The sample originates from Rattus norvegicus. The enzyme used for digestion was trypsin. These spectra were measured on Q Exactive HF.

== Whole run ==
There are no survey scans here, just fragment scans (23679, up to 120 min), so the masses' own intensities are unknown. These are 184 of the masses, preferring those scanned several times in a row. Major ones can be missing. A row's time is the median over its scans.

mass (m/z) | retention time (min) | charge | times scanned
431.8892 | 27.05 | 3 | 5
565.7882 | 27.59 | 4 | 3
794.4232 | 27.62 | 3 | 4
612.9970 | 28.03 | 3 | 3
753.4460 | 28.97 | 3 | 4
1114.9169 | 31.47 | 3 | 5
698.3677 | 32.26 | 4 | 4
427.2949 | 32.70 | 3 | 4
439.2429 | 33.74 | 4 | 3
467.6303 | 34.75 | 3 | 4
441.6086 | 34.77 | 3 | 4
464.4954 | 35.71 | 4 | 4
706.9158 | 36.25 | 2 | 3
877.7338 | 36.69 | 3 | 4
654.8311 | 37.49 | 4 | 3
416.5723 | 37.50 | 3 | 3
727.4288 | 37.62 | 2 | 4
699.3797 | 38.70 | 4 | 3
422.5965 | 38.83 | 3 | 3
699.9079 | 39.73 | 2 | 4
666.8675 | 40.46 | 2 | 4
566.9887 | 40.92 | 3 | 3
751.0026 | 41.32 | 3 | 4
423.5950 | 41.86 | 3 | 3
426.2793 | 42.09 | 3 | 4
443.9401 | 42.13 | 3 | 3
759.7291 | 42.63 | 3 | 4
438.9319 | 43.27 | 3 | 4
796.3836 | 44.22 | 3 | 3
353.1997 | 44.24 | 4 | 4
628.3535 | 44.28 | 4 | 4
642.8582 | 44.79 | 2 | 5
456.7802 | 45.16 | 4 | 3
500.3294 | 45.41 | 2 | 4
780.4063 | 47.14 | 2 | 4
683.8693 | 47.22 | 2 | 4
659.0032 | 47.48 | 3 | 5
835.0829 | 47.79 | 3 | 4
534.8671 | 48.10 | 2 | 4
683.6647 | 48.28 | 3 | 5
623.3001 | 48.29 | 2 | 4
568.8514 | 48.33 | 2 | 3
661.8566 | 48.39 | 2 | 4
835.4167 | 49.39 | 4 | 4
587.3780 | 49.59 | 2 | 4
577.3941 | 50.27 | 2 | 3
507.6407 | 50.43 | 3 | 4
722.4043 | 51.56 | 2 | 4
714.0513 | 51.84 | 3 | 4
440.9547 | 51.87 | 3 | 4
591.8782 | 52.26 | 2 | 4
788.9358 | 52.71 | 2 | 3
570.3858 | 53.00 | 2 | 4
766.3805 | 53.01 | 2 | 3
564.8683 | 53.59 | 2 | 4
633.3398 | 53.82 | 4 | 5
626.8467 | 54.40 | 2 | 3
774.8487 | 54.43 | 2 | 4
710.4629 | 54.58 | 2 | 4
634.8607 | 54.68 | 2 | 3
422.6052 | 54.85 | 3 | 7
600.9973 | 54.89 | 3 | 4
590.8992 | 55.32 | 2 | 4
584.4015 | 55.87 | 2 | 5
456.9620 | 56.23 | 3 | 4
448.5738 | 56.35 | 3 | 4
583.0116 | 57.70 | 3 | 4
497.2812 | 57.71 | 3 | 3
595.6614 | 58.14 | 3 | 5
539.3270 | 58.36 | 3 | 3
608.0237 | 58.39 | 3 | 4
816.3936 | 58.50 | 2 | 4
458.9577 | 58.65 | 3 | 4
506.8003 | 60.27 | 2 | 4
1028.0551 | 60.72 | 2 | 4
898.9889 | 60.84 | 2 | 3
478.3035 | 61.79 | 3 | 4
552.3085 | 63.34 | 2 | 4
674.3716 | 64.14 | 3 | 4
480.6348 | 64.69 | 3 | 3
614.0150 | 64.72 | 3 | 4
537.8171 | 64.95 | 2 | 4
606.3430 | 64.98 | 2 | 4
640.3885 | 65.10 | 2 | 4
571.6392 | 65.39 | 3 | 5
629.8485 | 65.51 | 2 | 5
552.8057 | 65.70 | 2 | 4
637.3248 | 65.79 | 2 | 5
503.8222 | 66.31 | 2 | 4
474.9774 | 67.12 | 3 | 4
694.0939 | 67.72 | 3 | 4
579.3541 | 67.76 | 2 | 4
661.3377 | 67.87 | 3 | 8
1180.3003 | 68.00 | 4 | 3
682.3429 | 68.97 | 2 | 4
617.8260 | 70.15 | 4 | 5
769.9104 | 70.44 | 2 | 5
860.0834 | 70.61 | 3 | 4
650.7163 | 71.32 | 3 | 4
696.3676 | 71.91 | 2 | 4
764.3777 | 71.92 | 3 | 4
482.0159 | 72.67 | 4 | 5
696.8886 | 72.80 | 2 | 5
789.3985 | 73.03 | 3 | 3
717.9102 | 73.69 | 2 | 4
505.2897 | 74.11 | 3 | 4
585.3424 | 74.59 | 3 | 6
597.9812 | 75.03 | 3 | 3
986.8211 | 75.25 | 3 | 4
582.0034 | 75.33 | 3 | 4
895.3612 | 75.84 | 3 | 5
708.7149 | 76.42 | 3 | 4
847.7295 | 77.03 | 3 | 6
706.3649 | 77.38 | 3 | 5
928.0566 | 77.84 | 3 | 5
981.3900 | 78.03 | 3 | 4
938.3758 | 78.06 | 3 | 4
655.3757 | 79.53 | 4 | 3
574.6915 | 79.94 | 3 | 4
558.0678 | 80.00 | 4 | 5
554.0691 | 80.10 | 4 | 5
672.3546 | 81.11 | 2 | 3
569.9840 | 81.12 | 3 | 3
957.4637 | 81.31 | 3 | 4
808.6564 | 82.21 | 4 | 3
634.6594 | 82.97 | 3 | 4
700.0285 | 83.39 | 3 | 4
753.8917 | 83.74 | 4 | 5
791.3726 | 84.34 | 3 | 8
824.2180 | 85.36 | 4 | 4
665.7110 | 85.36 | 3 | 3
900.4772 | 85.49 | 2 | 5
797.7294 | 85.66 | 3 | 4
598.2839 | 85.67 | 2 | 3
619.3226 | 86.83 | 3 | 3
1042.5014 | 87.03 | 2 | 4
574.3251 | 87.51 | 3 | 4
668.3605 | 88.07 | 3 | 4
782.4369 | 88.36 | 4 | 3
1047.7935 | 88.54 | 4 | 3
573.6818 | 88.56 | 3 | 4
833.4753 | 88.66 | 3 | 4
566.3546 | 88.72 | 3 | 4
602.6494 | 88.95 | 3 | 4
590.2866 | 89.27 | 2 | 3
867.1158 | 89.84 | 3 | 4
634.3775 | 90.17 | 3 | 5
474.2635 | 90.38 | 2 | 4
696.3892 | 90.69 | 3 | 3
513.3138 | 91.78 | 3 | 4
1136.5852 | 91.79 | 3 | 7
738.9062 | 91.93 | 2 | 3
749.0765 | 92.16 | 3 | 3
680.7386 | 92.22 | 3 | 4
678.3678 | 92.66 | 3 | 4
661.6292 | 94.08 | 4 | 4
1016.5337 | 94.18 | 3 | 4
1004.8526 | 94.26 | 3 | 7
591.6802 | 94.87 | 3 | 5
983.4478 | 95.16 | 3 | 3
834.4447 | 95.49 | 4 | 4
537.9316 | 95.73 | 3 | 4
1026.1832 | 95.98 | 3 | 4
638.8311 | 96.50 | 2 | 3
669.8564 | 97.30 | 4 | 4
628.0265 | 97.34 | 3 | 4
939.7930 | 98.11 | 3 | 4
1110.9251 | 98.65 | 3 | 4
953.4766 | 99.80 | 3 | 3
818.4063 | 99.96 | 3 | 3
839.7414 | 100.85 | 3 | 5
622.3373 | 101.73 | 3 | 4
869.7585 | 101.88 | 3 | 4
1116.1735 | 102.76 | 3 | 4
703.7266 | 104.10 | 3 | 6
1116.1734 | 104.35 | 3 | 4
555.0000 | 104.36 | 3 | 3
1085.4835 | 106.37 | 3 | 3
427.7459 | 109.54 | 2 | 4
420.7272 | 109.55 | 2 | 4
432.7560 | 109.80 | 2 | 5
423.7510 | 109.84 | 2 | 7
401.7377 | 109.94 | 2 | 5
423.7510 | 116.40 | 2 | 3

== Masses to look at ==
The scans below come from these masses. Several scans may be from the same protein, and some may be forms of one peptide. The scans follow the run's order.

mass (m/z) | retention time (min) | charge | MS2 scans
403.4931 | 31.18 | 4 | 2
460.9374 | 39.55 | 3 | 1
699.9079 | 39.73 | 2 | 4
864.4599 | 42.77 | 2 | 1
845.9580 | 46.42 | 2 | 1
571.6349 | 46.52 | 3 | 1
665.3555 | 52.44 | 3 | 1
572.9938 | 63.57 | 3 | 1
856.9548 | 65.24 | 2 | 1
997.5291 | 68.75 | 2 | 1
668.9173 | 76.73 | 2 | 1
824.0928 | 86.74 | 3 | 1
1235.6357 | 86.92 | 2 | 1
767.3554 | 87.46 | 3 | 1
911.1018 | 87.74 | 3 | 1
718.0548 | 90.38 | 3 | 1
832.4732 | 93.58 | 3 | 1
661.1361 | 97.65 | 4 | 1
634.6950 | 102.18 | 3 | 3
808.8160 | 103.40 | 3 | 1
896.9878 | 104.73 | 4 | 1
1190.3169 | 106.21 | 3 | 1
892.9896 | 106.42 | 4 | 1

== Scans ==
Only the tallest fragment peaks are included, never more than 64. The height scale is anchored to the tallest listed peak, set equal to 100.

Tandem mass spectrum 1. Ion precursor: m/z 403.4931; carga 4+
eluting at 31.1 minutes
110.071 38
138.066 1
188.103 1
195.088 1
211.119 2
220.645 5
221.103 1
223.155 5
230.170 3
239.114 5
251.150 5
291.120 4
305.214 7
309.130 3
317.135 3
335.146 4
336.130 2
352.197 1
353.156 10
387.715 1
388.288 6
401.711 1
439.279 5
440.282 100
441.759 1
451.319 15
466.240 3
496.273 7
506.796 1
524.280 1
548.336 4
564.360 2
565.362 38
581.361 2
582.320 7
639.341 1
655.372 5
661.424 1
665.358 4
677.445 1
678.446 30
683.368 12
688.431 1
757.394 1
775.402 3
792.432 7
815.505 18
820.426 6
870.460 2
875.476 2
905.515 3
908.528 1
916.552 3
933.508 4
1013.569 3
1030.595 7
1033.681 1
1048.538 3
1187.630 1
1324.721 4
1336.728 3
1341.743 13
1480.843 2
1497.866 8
Peptide matches:
- [TMTpro]-LYNTHLNK[TMTpro] - high
Source protein: Unconventional myosin-Va (Myo5a, Q9QYF3)
Interpreted peaks:
ion	m/z
immonium H	110.071
cleaved tag	305.214
int. NTH-H2O	335.146
int. THL	352.197
int. NTH	353.156
y(1)	451.319
int. NTHL	466.240
y(6)-H2O^2	506.796
y(2)-NH3	548.336
y(2)	565.362
b(2)	581.361
y(3)-NH3	661.424
y(3)	678.446
y(4)	815.505
a(5)	905.515
y(5)	916.552
b(5)	933.508
y(6)-NH3	1013.569
y(6)	1030.595

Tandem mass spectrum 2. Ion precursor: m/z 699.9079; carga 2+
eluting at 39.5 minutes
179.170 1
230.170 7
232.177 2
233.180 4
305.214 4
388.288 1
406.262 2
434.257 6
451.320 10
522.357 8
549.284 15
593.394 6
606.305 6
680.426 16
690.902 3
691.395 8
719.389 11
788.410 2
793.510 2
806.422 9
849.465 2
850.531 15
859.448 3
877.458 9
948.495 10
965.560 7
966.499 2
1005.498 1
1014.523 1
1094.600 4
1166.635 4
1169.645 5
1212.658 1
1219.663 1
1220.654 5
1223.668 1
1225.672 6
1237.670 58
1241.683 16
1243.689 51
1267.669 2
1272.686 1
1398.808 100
Peptide matches:
- [TMTpro]-EDGISAAK[TMTpro] - high
Source protein: Guanine nucleotide-binding protein G(o) subunit alpha (Gnao1, P59215)
Interpreted peaks:
ion	m/z
cleaved tag	305.214
a(1)	406.262
b(1)	434.257
y(1)	451.320
y(2)	522.357
b(2)	549.284
y(3)	593.394
b(3)	606.305
y(4)	680.426
precursor-H2O^2	690.902
precursor-NH3^2	691.395
b(4)	719.389
b(5)-H2O	788.410
y(5)	793.510
b(5)	806.422
a(6)	849.465
y(6)	850.531
b(6)-H2O	859.448
b(6)	877.458
b(7)	948.495
y(7)	965.560
precursor	1398.808

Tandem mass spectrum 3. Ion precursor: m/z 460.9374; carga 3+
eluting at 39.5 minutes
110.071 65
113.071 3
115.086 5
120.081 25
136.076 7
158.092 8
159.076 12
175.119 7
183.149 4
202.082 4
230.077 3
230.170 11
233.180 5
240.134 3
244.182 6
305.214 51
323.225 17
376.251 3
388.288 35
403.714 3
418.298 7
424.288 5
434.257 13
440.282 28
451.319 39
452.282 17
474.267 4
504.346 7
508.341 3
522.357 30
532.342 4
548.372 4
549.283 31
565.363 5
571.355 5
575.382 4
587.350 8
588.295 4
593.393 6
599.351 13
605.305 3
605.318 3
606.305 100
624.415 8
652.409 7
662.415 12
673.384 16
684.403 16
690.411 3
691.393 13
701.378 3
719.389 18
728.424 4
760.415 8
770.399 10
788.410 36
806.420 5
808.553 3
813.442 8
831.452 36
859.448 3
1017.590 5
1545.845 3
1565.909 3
Relative to scan 2, the neutral mass is about 18.01 Da lighter. The peaks in common include that scan's b(1), b(2), b(3), b(4), y(1), y(2) and y(3). Shifted by that mass: scan 2's b(5) to 788.410, b(6) to 859.448, y(4) to 662.415.
Peptide matches:
- [TMTpro]-EDGIS[Dehydrated]AAK[TMTpro] - fairly high
Source protein: Guanine nucleotide-binding protein G(o) subunit alpha (Gnao1, P59215)
Interpreted peaks:
ion	m/z
int. GIS[Dehydrated]	240.134
cleaved tag	305.214
b(1)	434.257
y(1)	451.319
y(2)-H2O	504.346
y(2)	522.357
b(2)	549.283
y(3)-H2O	575.382
b(3)-H2O	588.295
y(3)	593.393
b(3)	606.305
y(4)	662.415
a(4)	691.393
b(4)-H2O	701.378
b(4)	719.389
a(5)	760.415
b(5)-H2O	770.399
b(5)	788.410
a(6)	831.452
b(6)	859.448

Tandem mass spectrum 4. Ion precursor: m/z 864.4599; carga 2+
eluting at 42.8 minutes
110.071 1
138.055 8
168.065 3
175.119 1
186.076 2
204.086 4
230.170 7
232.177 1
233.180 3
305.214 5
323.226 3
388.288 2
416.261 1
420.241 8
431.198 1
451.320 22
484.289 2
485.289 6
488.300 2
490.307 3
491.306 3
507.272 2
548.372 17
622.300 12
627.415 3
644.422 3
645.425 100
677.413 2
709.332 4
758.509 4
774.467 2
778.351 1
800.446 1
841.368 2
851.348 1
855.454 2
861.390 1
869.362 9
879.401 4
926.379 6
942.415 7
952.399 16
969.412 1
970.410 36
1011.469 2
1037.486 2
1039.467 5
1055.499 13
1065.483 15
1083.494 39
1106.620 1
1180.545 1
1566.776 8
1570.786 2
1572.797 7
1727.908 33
Peptide matches:
- [TMTpro]-DSDSC[Carbamidomethyl]TIPPK[TMTpro] - high
Source protein: Unconventional myosin-Va (Myo5a, Q9QYF3)
Interpreted peaks:
ion	m/z
cleaved tag	305.214
b(1)	420.241
y(1)	451.320
b(2)	507.272
y(2)	548.372
b(3)	622.300
y(3)-H2O	627.415
y(3)	645.425
b(4)	709.332
y(4)	758.509
a(5)	841.368
b(5)-H2O	851.348
precursor-H2O^2	855.454
b(5)	869.362
a(6)	942.415
b(6)-H2O	952.399
b(6)	970.410
a(7)	1055.499
b(7)-H2O	1065.483
b(7)	1083.494
y(7)	1106.620
b(8)	1180.545
precursor	1727.908

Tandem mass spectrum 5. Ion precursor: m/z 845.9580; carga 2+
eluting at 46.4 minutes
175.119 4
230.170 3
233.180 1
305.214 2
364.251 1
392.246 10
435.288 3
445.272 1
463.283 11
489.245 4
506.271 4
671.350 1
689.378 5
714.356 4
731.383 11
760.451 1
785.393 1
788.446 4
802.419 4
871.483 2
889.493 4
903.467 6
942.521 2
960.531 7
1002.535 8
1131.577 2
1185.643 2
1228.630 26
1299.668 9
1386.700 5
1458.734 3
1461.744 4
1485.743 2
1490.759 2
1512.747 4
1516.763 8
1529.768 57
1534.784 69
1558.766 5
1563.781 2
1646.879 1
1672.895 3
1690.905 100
Peptide matches:
- [TMTpro]-SAPEVTAPGAPAYR - high
Source protein: a variant or close relative of Unconventional myosin-Va (Myo5a, Q9QYF3)
Interpreted peaks:
ion	m/z
y(1)	175.119
cleaved tag	305.214
a(1)	364.251
b(1)	392.246
a(2)	435.288
b(2)-H2O	445.272
b(2)	463.283
y(4)-NH3	489.245
y(4)	506.271
b(4)	689.378
y(7)-NH3	714.356
y(7)	731.383
a(5)	760.451
y(8)-NH3	785.393
b(5)	788.446
y(8)	802.419
b(6)-H2O	871.483
b(6)	889.493
y(9)	903.467
b(7)-H2O	942.521
b(7)	960.531
y(10)	1002.535
y(11)	1131.577
b(10)	1185.643
y(12)	1228.630
y(13)	1299.668
precursor	1690.905

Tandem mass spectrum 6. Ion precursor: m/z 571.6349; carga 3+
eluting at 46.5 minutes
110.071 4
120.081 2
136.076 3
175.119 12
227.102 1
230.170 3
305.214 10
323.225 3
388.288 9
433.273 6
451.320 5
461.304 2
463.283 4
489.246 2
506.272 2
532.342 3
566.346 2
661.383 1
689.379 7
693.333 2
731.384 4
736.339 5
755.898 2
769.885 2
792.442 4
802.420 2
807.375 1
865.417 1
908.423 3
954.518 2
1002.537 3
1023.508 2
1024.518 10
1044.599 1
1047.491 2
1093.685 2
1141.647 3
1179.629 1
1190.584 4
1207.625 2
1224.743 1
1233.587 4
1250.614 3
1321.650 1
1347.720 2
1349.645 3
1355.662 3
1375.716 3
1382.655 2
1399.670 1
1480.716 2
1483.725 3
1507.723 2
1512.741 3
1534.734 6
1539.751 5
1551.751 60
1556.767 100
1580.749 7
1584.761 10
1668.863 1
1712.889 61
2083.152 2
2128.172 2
Peptide matches:
- [TMTpro]-SAPEVTAPGAPAYR + a sodium ion in place of a proton (+21.982 Da) (site open) - low
Source protein: a variant or close relative of Unconventional myosin-Va (Myo5a, Q9QYF3), if the peptide is right
Interpreted peaks:
ion	m/z
immonium Y	136.076
y(1)	175.119
cleaved tag	305.214
b(2)	463.283
y(4)-NH3	489.246
y(4)	506.272
a(3)	532.342
y(7)	731.384
y(8)	802.420
y(10)	1002.537
a(10)	1179.629
b(10)	1207.625
y(12)-NH3	1233.587
y(12)	1250.614
y(13)	1321.650
a(12)	1347.720
b(12)	1375.716
precursor	1712.889

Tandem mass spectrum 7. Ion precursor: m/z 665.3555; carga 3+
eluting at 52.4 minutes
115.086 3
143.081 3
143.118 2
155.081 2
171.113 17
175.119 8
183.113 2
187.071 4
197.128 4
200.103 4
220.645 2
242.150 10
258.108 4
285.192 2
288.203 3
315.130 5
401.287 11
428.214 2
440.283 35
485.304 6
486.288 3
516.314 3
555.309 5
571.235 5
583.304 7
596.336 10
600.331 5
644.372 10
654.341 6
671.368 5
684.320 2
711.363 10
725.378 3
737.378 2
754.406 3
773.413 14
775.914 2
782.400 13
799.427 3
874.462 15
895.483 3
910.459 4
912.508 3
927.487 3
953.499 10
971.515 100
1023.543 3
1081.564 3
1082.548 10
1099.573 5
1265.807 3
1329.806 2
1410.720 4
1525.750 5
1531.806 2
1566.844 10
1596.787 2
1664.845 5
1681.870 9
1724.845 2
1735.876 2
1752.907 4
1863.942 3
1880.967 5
Peptide matches:
- [TMTpro]-IGAADYQPTEQDILR - high
Source protein: Guanine nucleotide-binding protein G(o) subunit alpha (Gnao1, P59215)
Interpreted peaks:
ion	m/z
int. AA-CO	115.086
int. AA	143.081
y(1)	175.119
int. AD	187.071
int. GAA	200.103
int. EQ	258.108
y(2)	288.203
int. GAAD	315.130
y(3)	401.287
y(4)	516.314
int. PTEQD	571.235
y(5)	644.372
int. PTEQDI	684.320
y(6)	773.413
y(7)	874.462
b(6)	895.483
y(8)-H2O	953.499
y(8)	971.515
b(7)	1023.543
y(9)-H2O	1081.564
y(9)-NH3	1082.548
y(9)	1099.573

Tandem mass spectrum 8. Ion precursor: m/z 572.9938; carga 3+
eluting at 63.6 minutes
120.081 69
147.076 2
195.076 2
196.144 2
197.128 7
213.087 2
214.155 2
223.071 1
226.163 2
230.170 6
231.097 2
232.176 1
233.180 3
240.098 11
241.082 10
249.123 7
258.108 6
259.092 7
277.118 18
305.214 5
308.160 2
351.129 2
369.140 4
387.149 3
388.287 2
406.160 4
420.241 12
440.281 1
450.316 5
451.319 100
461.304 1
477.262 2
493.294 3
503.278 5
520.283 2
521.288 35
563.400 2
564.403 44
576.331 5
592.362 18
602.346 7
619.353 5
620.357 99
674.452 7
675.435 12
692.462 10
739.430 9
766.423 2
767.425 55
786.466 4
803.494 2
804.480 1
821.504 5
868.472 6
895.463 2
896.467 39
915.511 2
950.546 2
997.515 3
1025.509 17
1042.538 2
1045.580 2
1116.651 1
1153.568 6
Peptide matches:
- [TMTpro]-DTVFEEQIK[TMTpro] - high
Source protein: Unconventional myosin-Va (Myo5a, Q9QYF3)
Interpreted peaks:
ion	m/z
immonium F	120.081
y(1)^2	226.163
int. EE-CO	231.097
int. EQ-H2O	240.098
int. EE-H2O	241.082
int. FE-CO	249.123
int. EQ	258.108
int. EE	259.092
int. FE	277.118
cleaved tag	305.214
int. EEQ-H2O	369.140
int. EEQ	387.149
int. FEE	406.160
b(1)	420.241
y(1)	451.319
a(2)	493.294
b(2)-H2O	503.278
b(2)	521.288
y(2)	564.403
a(3)	592.362
b(3)-H2O	602.346
b(3)	620.357
y(3)-H2O	674.452
y(3)-NH3	675.435
y(3)	692.462
a(4)	739.430
b(4)	767.425
y(4)-H2O	803.494
y(4)-NH3	804.480
y(4)	821.504
a(5)	868.472
b(5)	896.467
y(5)	950.546
a(6)	997.515
b(6)	1025.509
b(7)	1153.568

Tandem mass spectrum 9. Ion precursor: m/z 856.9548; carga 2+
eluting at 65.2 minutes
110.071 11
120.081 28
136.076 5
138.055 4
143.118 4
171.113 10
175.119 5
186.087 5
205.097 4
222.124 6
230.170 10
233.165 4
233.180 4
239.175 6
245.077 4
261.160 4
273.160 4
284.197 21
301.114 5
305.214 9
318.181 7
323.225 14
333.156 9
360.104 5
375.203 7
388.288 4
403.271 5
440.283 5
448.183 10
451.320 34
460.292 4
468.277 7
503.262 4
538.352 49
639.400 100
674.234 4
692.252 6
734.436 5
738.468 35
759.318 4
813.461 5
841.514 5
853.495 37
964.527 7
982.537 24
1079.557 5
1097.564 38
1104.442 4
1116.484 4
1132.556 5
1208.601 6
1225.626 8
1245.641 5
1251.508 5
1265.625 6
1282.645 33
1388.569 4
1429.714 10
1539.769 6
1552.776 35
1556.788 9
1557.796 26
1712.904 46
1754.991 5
Peptide matches:
- IGIFGQDEDVTSK[TMTpro] - high
Source protein: Sarcoplasmic/endoplasmic reticulum calcium ATPase 2 (Atp2a2, P11507)
Interpreted peaks:
ion	m/z
immonium F	120.081
a(2)	143.118
b(2)	171.113
int. GQ	186.087
int. FG	205.097
int. IF-CO	233.165
int. DE	245.077
int. IF	261.160
b(3)	284.197
int. GQD	301.114
cleaved tag	305.214
int. GIF	318.181
int. FGQ	333.156
int. DED	360.104
int. GIFG	375.203
int. FGQD	448.183
y(1)	451.320
y(2)	538.352
y(3)	639.400
y(4)	738.468
y(5)	853.495
y(6)-H2O	964.527
y(6)	982.537
y(7)-H2O	1079.557
y(7)	1097.564
y(8)-NH3	1208.601
y(8)	1225.626
y(9)-NH3	1265.625
y(9)	1282.645
y(10)	1429.714
precursor	1712.904

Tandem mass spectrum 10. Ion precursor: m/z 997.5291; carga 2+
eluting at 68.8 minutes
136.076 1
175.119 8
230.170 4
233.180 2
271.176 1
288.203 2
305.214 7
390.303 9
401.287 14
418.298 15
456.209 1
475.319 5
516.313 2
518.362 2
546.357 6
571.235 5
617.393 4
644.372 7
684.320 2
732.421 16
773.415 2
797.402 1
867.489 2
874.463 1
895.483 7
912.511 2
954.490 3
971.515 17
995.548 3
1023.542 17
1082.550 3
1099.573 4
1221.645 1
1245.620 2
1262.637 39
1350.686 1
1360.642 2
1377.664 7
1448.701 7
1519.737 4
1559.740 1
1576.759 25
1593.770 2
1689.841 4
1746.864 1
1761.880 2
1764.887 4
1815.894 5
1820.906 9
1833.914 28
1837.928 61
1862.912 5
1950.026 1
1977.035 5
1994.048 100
Same neutral mass as scan 7, in a different charge state, but 16 min later. Recurring here: scan 7's y(2), y(3), y(4), y(5), y(6), y(7), y(8) and y(9).
Peptide matches:
- [TMTpro]-IGAADYQPTEQDILR - high
Source protein: Guanine nucleotide-binding protein G(o) subunit alpha (Gnao1, P59215)
Interpreted peaks:
ion	m/z
immonium Y	136.076
y(1)	175.119
y(2)-NH3	271.176
y(2)	288.203
cleaved tag	305.214
a(1)	390.303
y(3)	401.287
b(1)	418.298
int. QPTE	456.209
b(2)	475.319
y(4)	516.313
a(3)	518.362
b(3)	546.357
int. PTEQD	571.235
b(4)	617.393
y(5)	644.372
int. PTEQDI	684.320
b(5)	732.421
y(6)	773.415
a(6)	867.489
y(7)	874.463
b(6)	895.483
y(8)-NH3	954.490
y(8)	971.515
a(7)	995.548
b(7)	1023.542
y(9)-NH3	1082.550
y(9)	1099.573
b(9)	1221.645
y(10)-NH3	1245.620
y(10)	1262.637
b(10)	1350.686
y(11)-NH3	1360.642
y(11)	1377.664
y(12)	1448.701
y(13)	1519.737
y(14)-NH3	1559.740
y(14)	1576.759
b(12)	1593.770
b(13)-NH3	1689.841
precursor	1994.048

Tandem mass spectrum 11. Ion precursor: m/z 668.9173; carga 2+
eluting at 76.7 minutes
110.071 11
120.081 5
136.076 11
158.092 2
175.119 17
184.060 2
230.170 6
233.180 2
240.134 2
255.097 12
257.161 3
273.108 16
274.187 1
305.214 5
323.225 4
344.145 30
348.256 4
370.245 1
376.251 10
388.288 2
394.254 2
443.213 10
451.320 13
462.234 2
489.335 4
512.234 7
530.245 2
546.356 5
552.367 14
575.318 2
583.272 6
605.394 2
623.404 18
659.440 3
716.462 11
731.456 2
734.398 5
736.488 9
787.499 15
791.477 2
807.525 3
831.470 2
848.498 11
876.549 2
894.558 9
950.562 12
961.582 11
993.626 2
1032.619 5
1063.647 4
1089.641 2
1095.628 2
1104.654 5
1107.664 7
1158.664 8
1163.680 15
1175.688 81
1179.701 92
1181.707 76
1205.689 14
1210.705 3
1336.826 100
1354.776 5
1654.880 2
Peptide matches:
- [TMTpro]-AIGIGAYLVR - high
Source protein: Acetyl-CoA carboxylase 1 (Acaca, P11497)
Interpreted peaks:
ion	m/z
immonium Y	136.076
y(1)-NH3	158.092
y(1)	175.119
y(2)-NH3	257.161
y(2)	274.187
cleaved tag	305.214
a(1)	348.256
y(3)-NH3	370.245
b(1)	376.251
b(2)	489.335
b(3)	546.356
b(4)	659.440
b(5)	716.462
b(6)	787.499
y(7)	791.477
y(8)-NH3	831.470
y(8)	848.498
b(7)	950.562
y(9)	961.582
b(8)	1063.647
precursor	1336.826

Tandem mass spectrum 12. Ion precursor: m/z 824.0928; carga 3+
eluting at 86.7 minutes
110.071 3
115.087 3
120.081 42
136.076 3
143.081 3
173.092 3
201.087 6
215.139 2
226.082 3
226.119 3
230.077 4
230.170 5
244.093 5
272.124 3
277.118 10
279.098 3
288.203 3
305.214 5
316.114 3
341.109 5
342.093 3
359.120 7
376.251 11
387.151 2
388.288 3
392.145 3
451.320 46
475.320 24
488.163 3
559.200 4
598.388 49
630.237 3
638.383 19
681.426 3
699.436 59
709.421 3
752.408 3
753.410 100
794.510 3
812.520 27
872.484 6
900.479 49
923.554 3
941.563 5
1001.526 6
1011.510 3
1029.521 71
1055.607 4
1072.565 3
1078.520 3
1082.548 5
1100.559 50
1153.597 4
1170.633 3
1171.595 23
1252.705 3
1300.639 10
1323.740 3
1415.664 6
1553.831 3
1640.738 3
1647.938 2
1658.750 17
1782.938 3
Peptide matches:
- [TMTpro]-AVYDFEAAEDNELTFK[TMTpro] - high
Source protein: RCG55706 (Stam, A0A0G2K9W6)
Interpreted peaks:
ion	m/z
int. AA-CO	115.087
immonium F	120.081
immonium Y	136.076
int. AA	143.081
int. EA-CO	173.092
int. EA	201.087
int. LT	215.139
int. NE-H2O	226.082
int. DN	230.077
int. NE	244.093
int. EAA	272.124
int. FE	277.118
int. YD	279.098
cleaved tag	305.214
int. AED	316.114
int. EDN-H2O	341.109
int. EDN	359.120
b(1)	376.251
int. AAED	387.151
int. DFE	392.145
y(1)	451.320
b(2)	475.320
int. EDNE	488.163
y(2)	598.388
b(3)	638.383
y(3)-H2O	681.426
y(3)	699.436
b(4)	753.410
y(4)-H2O	794.510
y(4)	812.520
a(5)	872.484
b(5)	900.479
y(5)-H2O	923.554
y(5)	941.563
a(6)	1001.526
b(6)-H2O	1011.510
b(6)	1029.521
y(6)	1055.607
a(7)	1072.565
b(7)-H2O	1082.548
b(7)	1100.559
y(7)	1170.633
b(8)	1171.595
b(9)	1300.639
b(10)	1415.664
b(12)-H2O	1640.738
b(12)	1658.750

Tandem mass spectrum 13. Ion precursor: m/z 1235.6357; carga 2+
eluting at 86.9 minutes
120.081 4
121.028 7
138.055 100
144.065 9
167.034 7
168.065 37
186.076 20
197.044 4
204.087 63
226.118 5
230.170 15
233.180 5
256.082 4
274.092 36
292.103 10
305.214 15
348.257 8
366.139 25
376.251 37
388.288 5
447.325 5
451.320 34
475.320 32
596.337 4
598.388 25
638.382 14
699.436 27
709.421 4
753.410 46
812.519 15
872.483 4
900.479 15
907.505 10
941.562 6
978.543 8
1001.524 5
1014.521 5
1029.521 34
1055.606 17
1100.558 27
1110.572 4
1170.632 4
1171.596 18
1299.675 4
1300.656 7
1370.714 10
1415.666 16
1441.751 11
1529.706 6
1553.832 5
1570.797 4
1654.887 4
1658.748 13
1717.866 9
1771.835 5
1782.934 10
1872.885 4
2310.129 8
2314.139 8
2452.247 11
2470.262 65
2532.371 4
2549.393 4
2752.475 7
The same neutral mass as scan 12, in a different charge state and at about the same time. The peaks in common include that scan's b(12), y(1), y(2), y(3), y(4), y(5), y(6) and y(7).
Peptide matches:
- [TMTpro]-AVYDFEAAEDNELTFK[TMTpro] - high
Source protein: RCG55706 (Stam, A0A0G2K9W6)
Interpreted peaks:
ion	m/z
immonium F	120.081
cleaved tag	305.214
a(1)	348.257
b(1)	376.251
a(2)	447.325
y(1)	451.320
b(2)	475.320
y(2)	598.388
b(3)	638.382
y(3)	699.436
b(4)	753.410
y(4)	812.519
a(5)	872.483
b(5)	900.479
y(5)	941.562
a(6)	1001.524
b(6)	1029.521
y(6)	1055.606
b(7)	1100.558
y(7)	1170.632
b(8)	1171.596
y(8)	1299.675
y(9)	1370.714
b(10)	1415.666
y(10)	1441.751
b(11)	1529.706
y(11)	1570.797
b(12)	1658.748
y(12)	1717.866
b(13)	1771.835
b(14)	1872.885
precursor	2470.262

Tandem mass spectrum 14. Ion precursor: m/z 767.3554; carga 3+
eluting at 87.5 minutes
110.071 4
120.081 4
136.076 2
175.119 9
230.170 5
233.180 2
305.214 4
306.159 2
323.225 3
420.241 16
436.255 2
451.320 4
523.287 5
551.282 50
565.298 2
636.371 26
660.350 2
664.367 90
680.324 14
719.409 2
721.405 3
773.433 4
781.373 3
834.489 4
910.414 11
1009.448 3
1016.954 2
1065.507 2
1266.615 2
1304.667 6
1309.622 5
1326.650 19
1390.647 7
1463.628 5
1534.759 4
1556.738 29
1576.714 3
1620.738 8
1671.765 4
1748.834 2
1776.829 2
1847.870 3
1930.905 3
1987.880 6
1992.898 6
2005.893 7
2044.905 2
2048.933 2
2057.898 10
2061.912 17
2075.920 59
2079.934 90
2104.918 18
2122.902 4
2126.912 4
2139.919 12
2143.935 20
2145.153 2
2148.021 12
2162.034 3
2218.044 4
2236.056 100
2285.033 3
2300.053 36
Peptide matches:
- [TMTpro]-MEDTEPFSAELLSAM[Oxidation]MR and a sodium ion in place of a proton (+21.982 Da), position not fixed by the fragments - low
Source protein: Guanine nucleotide-binding protein G(o) subunit alpha (Gnao1, P59215), if the peptide is right
Interpreted peaks:
ion	m/z
immonium F	120.081
y(1)	175.119
cleaved tag	305.214
y(2)	306.159
b(1)	436.255
b(2)	565.298
y(6)-CH4SO	660.350
b(3)	680.324
y(7)-CH4SO	773.433
b(4)	781.373
b(5)	910.414
y(12)-CH4SO	1326.650
y(12)	1390.647
b(10)	1463.628
y(14)-CH4SO	1556.738
b(11)	1576.714
y(14)	1620.738
y(15)-CH4SO	1671.765
a(13)	1748.834
b(13)	1776.829
b(14)	1847.870
b(15)-CH4SO	1930.905
precursor	2300.053

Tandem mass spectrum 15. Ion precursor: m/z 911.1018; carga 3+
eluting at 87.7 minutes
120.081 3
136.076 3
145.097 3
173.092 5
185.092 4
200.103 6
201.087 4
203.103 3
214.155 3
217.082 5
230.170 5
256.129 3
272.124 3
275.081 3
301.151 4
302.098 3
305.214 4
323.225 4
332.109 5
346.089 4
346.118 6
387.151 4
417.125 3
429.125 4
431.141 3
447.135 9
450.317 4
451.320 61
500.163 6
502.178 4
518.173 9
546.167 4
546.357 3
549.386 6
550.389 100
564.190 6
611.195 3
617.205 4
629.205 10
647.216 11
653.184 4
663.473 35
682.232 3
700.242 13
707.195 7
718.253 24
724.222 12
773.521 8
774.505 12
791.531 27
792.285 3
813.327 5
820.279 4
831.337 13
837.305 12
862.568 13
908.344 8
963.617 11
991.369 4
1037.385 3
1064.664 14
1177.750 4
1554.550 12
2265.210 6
Peptide matches:
- TDDDAEAIC[Carbamidomethyl]SMC[Carbamidomethyl]NALTTAQIVK[TMTpro] - high
Source protein: Unconventional myosin-Va (Myo5a, Q9QYF3)
Interpreted peaks:
ion	m/z
int. TA-CO	145.097
int. TA	173.092
int. TT-H2O	185.092
int. AQ	200.103
int. AE	201.087
int. TT	203.103
b(2)	217.082
int. AEA	272.124
int. C[Carbamidomethyl]N	275.081
int. TAQ	301.151
int. DDA	302.098
cleaved tag	305.214
b(3)	332.109
int. DDD	346.089
int. C[Carbamidomethyl]NA	346.118
int. DAEA	387.151
int. DDDA	417.125
b(4)-H2O	429.125
int. DDAE	431.141
b(4)	447.135
y(1)	451.320
b(5)-H2O	500.163
b(5)	518.173
y(2)	550.389
b(6)-H2O	629.205
b(6)	647.216
y(3)	663.473
b(7)-H2O	700.242
b(7)	718.253
y(4)-H2O	773.521
y(4)-NH3	774.505
y(4)	791.531
b(8)-H2O	813.327
b(8)	831.337
y(5)	862.568
y(6)	963.617
b(9)	991.369
y(7)	1064.664
y(8)	1177.750
b(14)	1554.550

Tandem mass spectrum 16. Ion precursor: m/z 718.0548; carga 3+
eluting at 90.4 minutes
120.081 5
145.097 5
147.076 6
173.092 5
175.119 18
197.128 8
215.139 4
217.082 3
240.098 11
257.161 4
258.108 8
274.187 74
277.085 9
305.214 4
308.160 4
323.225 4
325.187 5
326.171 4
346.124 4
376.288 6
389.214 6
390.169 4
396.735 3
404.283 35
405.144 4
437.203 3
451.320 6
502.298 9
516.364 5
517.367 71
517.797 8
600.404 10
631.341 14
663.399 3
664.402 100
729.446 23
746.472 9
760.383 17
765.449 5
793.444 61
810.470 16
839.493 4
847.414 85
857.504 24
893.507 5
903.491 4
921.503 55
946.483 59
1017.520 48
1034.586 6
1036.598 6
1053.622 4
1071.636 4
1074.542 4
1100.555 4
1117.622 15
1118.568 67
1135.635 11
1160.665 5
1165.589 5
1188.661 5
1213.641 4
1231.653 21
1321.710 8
Peptide matches:
- [TMTpro]-VLM[Oxidation]EQLTAVSEELDVR - high
Source protein: Unconventional myosin-Va (Myo5a, Q9QYF3)
Interpreted peaks:
ion	m/z
int. TA-CO	145.097
int. TA	173.092
y(1)	175.119
int. LT-H2O	197.128
int. LT	215.139
int. SE	217.082
int. EQ-H2O	240.098
y(2)-NH3	257.161
int. EQ	258.108
y(2)	274.187
int. M[Oxidation]E	277.085
cleaved tag	305.214
int. SEE	346.124
a(1)	376.288
y(3)	389.214
int. LM[Oxidation]E	390.169
b(1)	404.283
int. M[Oxidation]EQ	405.144
y(4)	502.298
b(2)	517.367
b(3)-CH4SO	600.404
y(5)	631.341
b(3)	664.402
b(4)-CH4SO	729.446
y(6)	760.383
a(4)	765.449
b(4)	793.444
y(7)	847.414
b(5)-CH4SO	857.504
a(5)	893.507
b(5)-H2O	903.491
b(5)	921.503
y(8)	946.483
y(9)	1017.520
b(6)	1034.586
b(7)-CH4SO	1071.636
y(10)-H2O	1100.555
b(7)-H2O	1117.622
y(10)	1118.568
b(7)	1135.635
b(8)-H2O	1188.661
y(11)-H2O	1213.641
y(11)	1231.653

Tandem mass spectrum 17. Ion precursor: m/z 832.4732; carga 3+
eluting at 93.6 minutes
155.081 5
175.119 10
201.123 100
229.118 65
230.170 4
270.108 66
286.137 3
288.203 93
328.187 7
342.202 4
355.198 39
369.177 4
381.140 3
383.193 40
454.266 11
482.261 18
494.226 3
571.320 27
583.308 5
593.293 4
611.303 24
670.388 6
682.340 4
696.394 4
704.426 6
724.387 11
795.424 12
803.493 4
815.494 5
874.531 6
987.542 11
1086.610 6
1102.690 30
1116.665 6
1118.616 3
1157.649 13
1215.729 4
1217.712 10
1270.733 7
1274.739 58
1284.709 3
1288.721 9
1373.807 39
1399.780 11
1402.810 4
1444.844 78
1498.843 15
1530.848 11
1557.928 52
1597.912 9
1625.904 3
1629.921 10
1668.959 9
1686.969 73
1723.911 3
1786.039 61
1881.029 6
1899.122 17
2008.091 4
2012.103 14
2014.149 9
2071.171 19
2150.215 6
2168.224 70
Peptide matches:
- DIVPGDIVEIAVGDK[TMTpro]VPADIR - high
Source protein: Sarcoplasmic/endoplasmic reticulum calcium ATPase 2 (Atp2a2, P11507)
Interpreted peaks:
ion	m/z
int. PG	155.081
y(1)	175.119
a(2)	201.123
b(2)	229.118
int. PGD	270.108
int. GDI	286.137
y(2)	288.203
b(3)	328.187
int. IVE	342.202
int. VPGD	369.177
int. PGDI	383.193
a(5)	454.266
b(5)	482.261
y(5)	571.320
int. PGDIVE	611.303
y(6)	670.388
int. VGDK[TMTpro]	704.426
y(7)	1102.690
y(8)	1217.712
y(9)	1274.739
y(10)	1373.807
y(11)	1444.844
y(12)	1557.928
y(13)-H2O	1668.959
y(13)	1686.969
y(14)	1786.039
y(15)	1899.122
y(16)	2014.149
y(17)	2071.171
y(18)-H2O	2150.215
y(18)	2168.224

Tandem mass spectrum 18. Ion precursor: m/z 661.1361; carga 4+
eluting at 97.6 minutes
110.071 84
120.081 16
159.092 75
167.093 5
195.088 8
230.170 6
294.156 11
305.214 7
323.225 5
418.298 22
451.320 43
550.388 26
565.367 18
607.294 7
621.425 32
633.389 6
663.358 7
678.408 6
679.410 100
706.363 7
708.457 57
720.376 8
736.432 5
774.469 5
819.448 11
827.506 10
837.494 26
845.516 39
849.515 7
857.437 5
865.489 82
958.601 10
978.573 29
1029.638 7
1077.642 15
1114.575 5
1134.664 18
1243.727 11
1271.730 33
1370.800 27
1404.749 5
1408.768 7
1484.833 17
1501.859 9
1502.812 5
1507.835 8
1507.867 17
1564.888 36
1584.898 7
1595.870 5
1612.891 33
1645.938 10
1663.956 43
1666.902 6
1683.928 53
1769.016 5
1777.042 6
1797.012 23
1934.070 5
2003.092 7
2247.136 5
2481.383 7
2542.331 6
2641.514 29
Peptide matches:
- [TMTpro]-LFNWIVGHVNQALHSAVK[TMTpro] - high
Source protein: Unconventional myosin-Va (Myo5a, Q9QYF3)
Interpreted peaks:
ion	m/z
immonium H	110.071
immonium F	120.081
immonium W	159.092
int. GH-CO	167.093
int. GH	195.088
int. VGH	294.156
cleaved tag	305.214
b(1)	418.298
y(1)	451.320
y(2)	550.388
b(2)	565.367
y(3)	621.425
b(3)	679.410
y(4)	708.457
y(5)-H2O	827.506
a(4)	837.494
y(5)	845.516
b(4)	865.489
y(6)	958.601
b(5)	978.573
y(7)	1029.638
b(6)	1077.642
b(7)	1134.664
a(8)	1243.727
b(8)	1271.730
b(9)	1370.800
b(10)	1484.833
y(11)	1507.867
y(12)	1564.888
a(11)	1584.898
b(11)-NH3	1595.870
b(11)	1612.891
y(13)-H2O	1645.938
y(13)	1663.956
b(12)-NH3	1666.902
b(12)	1683.928
a(13)	1769.016
y(14)	1777.042
b(13)	1797.012
b(14)	1934.070
b(15)-H2O	2003.092
precursor	2641.514

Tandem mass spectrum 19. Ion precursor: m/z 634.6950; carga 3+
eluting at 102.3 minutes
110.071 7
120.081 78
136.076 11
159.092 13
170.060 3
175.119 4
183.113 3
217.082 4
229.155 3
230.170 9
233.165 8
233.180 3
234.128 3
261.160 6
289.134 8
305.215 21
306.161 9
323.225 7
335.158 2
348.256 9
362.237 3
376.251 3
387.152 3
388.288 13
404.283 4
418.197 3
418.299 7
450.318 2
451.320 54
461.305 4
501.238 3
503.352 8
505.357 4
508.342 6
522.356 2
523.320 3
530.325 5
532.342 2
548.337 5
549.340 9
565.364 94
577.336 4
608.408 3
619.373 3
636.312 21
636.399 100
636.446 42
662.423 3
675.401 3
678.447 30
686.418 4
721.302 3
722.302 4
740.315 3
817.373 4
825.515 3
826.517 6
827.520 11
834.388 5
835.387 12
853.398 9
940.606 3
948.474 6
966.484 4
Peptide matches:
- WFTDTSIILFLNK[TMTpro] - low
Source protein: a variant or close relative of Guanine nucleotide-binding protein G(o) subunit alpha (Gnao1, P59215), if the peptide is right
Interpreted peaks:
ion	m/z
immonium F	120.081
immonium W	159.092
cleaved tag	305.215
a(2)	306.161
y(1)	451.320
y(2)-NH3	548.337
y(2)	565.364
y(3)	678.447
y(4)	825.515

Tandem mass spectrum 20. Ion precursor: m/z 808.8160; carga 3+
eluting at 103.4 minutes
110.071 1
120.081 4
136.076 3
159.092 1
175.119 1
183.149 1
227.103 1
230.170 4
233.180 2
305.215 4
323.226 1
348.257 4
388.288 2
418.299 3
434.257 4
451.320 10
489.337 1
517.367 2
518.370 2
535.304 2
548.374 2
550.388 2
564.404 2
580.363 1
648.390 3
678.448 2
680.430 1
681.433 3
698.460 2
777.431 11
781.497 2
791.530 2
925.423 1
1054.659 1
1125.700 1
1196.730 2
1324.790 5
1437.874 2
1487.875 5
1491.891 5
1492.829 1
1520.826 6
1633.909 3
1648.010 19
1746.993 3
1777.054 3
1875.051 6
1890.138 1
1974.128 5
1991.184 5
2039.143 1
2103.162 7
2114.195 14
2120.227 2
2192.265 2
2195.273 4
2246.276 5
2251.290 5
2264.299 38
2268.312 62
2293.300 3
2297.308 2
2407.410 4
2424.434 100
Peptide matches: not identified

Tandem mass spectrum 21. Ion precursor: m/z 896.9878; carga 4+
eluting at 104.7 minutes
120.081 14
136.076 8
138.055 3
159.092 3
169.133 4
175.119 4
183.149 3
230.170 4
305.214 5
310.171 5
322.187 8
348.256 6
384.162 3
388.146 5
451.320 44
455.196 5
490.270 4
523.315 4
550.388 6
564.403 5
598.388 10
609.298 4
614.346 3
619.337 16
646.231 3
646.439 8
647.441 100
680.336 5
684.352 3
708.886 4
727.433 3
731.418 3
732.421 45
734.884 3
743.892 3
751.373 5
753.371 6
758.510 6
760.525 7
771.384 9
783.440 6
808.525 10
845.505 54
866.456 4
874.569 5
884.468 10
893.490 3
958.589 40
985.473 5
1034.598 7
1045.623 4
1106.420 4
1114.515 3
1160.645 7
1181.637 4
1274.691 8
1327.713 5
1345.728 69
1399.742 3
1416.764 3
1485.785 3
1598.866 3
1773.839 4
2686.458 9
Peptide matches:
- [TMTpro]-GEQILLSDNAASLAVQTFLQM[Oxidation]C[Carbamidomethyl]NLPVK[TMTpro] - high
Source protein: Metaxin 2 (Mtx2, A0A8I5ZX94)
Interpreted peaks:
ion	m/z
immonium F	120.081
cleaved tag	305.214
int. SDNA	388.146
y(1)	451.320
y(2)	550.388
b(3)	619.337
y(3)	647.441
b(4)	732.421
y(4)	760.525
b(5)	845.505
y(5)	874.569
b(6)	958.589
y(6)	1034.598
b(7)	1045.623
b(8)	1160.645
y(7)	1181.637
b(9)	1274.691
b(10)-H2O	1327.713
b(10)	1345.728
b(11)-NH3	1399.742
b(11)	1416.764
b(12)-H2O	1485.785
b(13)-H2O	1598.866

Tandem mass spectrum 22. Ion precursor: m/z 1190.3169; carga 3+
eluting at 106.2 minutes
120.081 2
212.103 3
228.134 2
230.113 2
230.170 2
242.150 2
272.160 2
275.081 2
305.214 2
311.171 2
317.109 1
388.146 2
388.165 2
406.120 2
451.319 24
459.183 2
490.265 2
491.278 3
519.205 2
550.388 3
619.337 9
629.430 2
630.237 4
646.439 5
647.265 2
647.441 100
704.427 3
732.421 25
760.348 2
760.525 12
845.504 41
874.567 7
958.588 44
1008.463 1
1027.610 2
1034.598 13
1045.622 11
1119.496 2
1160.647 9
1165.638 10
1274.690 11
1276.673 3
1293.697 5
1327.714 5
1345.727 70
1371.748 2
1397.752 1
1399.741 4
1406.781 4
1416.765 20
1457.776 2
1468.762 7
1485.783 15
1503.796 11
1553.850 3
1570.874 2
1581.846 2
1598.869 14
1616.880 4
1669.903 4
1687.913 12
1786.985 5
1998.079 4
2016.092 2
Against scan 21, this peptide measures about 15.99 Da lighter. Recurring here: that scan's b(10), b(11), y(1), y(2), y(3), y(4), y(5) and y(6). Shifted by that mass: that scan's y(7) to 1165.638.
Peptide matches:
- [TMTpro]-GEQILLSDNAASLAVQTFLQMC[Carbamidomethyl]NLPVK[TMTpro] - high
Source protein: Metaxin 2 (Mtx2, A0A8I5ZX94)
Interpreted peaks:
ion	m/z
immonium F	120.081
int. QT-H2O	212.103
int. VQ	228.134
int. QT	230.113
int. QI	242.150
int. ASL	272.160
int. C[Carbamidomethyl]N	275.081
cleaved tag	305.214
int. SDN	317.109
int. SDNA	388.146
int. C[Carbamidomethyl]NL	388.165
int. MC[Carbamidomethyl]N	406.120
y(1)	451.319
int. QTFL	490.265
b(2)	491.278
int. MC[Carbamidomethyl]NL	519.205
y(2)	550.388
b(3)	619.337
y(3)-H2O	629.430
y(3)	647.441
a(4)	704.427
b(4)	732.421
y(4)	760.525
b(5)	845.504
y(5)	874.567
b(6)	958.588
b(7)-H2O	1027.610
y(6)	1034.598
b(7)	1045.622
b(8)	1160.647
y(7)	1165.638
b(9)	1274.690
y(8)-NH3	1276.673
y(8)	1293.697
b(10)-H2O	1327.714
b(10)	1345.727
b(11)-NH3	1399.741
y(9)	1406.781
b(11)	1416.765
b(12)-H2O	1485.783
b(12)	1503.796
y(10)	1553.850
b(13)-H2O	1598.869
b(13)	1616.880
b(14)-H2O	1669.903
b(14)	1687.913
b(15)	1786.985
b(17)-H2O	1998.079
b(17)	2016.092

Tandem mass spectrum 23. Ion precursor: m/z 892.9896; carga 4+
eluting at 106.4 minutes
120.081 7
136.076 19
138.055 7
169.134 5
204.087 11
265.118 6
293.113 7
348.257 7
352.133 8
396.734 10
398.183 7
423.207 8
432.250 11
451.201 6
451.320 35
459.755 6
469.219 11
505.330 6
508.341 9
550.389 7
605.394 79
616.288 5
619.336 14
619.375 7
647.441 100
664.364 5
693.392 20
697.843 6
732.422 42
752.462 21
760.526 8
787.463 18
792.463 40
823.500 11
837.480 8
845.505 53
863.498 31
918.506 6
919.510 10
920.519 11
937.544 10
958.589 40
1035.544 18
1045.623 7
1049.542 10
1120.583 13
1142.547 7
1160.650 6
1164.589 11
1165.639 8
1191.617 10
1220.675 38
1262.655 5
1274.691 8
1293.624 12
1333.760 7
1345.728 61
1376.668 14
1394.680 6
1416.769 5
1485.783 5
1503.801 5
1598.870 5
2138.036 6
The same neutral mass as scan 22, at another charge and at about the same time. Recurring here: that scan's b(10), b(11), b(12), y(1), y(2), y(3), y(4) and y(7).
Peptide matches:
- [TMTpro]-GEQILLSDNAASLAVQTFLQMC[Carbamidomethyl]NLPVK[TMTpro] - high
Source protein: Metaxin 2 (Mtx2, A0A8I5ZX94)
Interpreted peaks:
ion	m/z
immonium F	120.081
y(1)	451.320
y(2)	550.389
b(3)	619.336
y(3)	647.441
b(4)	732.422
y(4)	760.526
b(5)	845.505
b(6)	958.589
b(7)	1045.623
b(8)	1160.650
y(7)	1165.639
y(20)^2	1262.655
b(9)	1274.691
b(10)	1345.728
b(11)	1416.769
b(12)-H2O	1485.783
b(12)	1503.801
b(13)-H2O	1598.870

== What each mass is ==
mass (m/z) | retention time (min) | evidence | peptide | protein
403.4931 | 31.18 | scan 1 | [TMTpro]-LYNTHLNK[TMTpro] | Myo5a
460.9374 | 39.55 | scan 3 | [TMTpro]-EDGIS[Dehydrated]AAK[TMTpro] | Gnao1
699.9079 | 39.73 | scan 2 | [TMTpro]-EDGISAAK[TMTpro] | Gnao1
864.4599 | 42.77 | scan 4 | [TMTpro]-DSDSC[Carbamidomethyl]TIPPK[TMTpro] | Myo5a
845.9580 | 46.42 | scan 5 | [TMTpro]-SAPEVTAPGAPAYR | a variant or close relative of Myo5a
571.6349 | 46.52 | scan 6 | [TMTpro]-SAPEVTAPGAPAYR with a sodium ion in place of a proton (+21.982 Da) (unlocalised) (only a guess) | a variant or close relative of Myo5a, if the peptide is right
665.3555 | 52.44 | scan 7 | [TMTpro]-IGAADYQPTEQDILR | Gnao1
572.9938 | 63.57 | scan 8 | [TMTpro]-DTVFEEQIK[TMTpro] | Myo5a
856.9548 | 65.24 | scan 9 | IGIFGQDEDVTSK[TMTpro] | Atp2a2
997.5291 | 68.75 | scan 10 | [TMTpro]-IGAADYQPTEQDILR | Gnao1
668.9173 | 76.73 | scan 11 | [TMTpro]-AIGIGAYLVR | Acaca
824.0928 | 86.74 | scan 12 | [TMTpro]-AVYDFEAAEDNELTFK[TMTpro] | Stam
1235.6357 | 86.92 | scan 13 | [TMTpro]-AVYDFEAAEDNELTFK[TMTpro] | Stam
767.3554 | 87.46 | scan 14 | [TMTpro]-MEDTEPFSAELLSAM[Oxidation]MR and a sodium ion in place of a proton (+21.982 Da), position not fixed by the fragments (only a guess) | Gnao1, if the peptide is right
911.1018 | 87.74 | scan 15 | TDDDAEAIC[Carbamidomethyl]SMC[Carbamidomethyl]NALTTAQIVK[TMTpro] | Myo5a
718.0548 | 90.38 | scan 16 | [TMTpro]-VLM[Oxidation]EQLTAVSEELDVR | Myo5a
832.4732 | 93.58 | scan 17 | DIVPGDIVEIAVGDK[TMTpro]VPADIR | Atp2a2
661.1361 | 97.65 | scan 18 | [TMTpro]-LFNWIVGHVNQALHSAVK[TMTpro] | Myo5a
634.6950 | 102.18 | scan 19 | WFTDTSIILFLNK[TMTpro] (uncertain) | a variant or close relative of Gnao1, if the peptide is right
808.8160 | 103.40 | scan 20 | unassigned | -
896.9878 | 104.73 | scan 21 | [TMTpro]-GEQILLSDNAASLAVQTFLQM[Oxidation]C[Carbamidomethyl]NLPVK[TMTpro] | Mtx2
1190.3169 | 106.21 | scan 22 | [TMTpro]-GEQILLSDNAASLAVQTFLQMC[Carbamidomethyl]NLPVK[TMTpro] | Mtx2
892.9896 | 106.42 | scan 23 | [TMTpro]-GEQILLSDNAASLAVQTFLQMC[Carbamidomethyl]NLPVK[TMTpro] | Mtx2

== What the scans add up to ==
- Scans 1, 4, 5, 8, 15, 16 and 18: 7 peptides of Unconventional myosin-Va (Myo5a, Q9QYF3) or of its close relatives. Scan 6 may belong here too.
- Scans 2, 3, 7 and 10: 2 peptides of Guanine nucleotide-binding protein G(o) subunit alpha (Gnao1, P59215). These scans cover residues 25-32 and 163-177 of its 354 residues. Scans 14 and 19 may belong here too.
- Scans 9 and 17: 2 peptides of Sarcoplasmic/endoplasmic reticulum calcium ATPase 2 (Atp2a2, P11507). These scans cover residues 144-164 and 638-650 of its 1043 residues.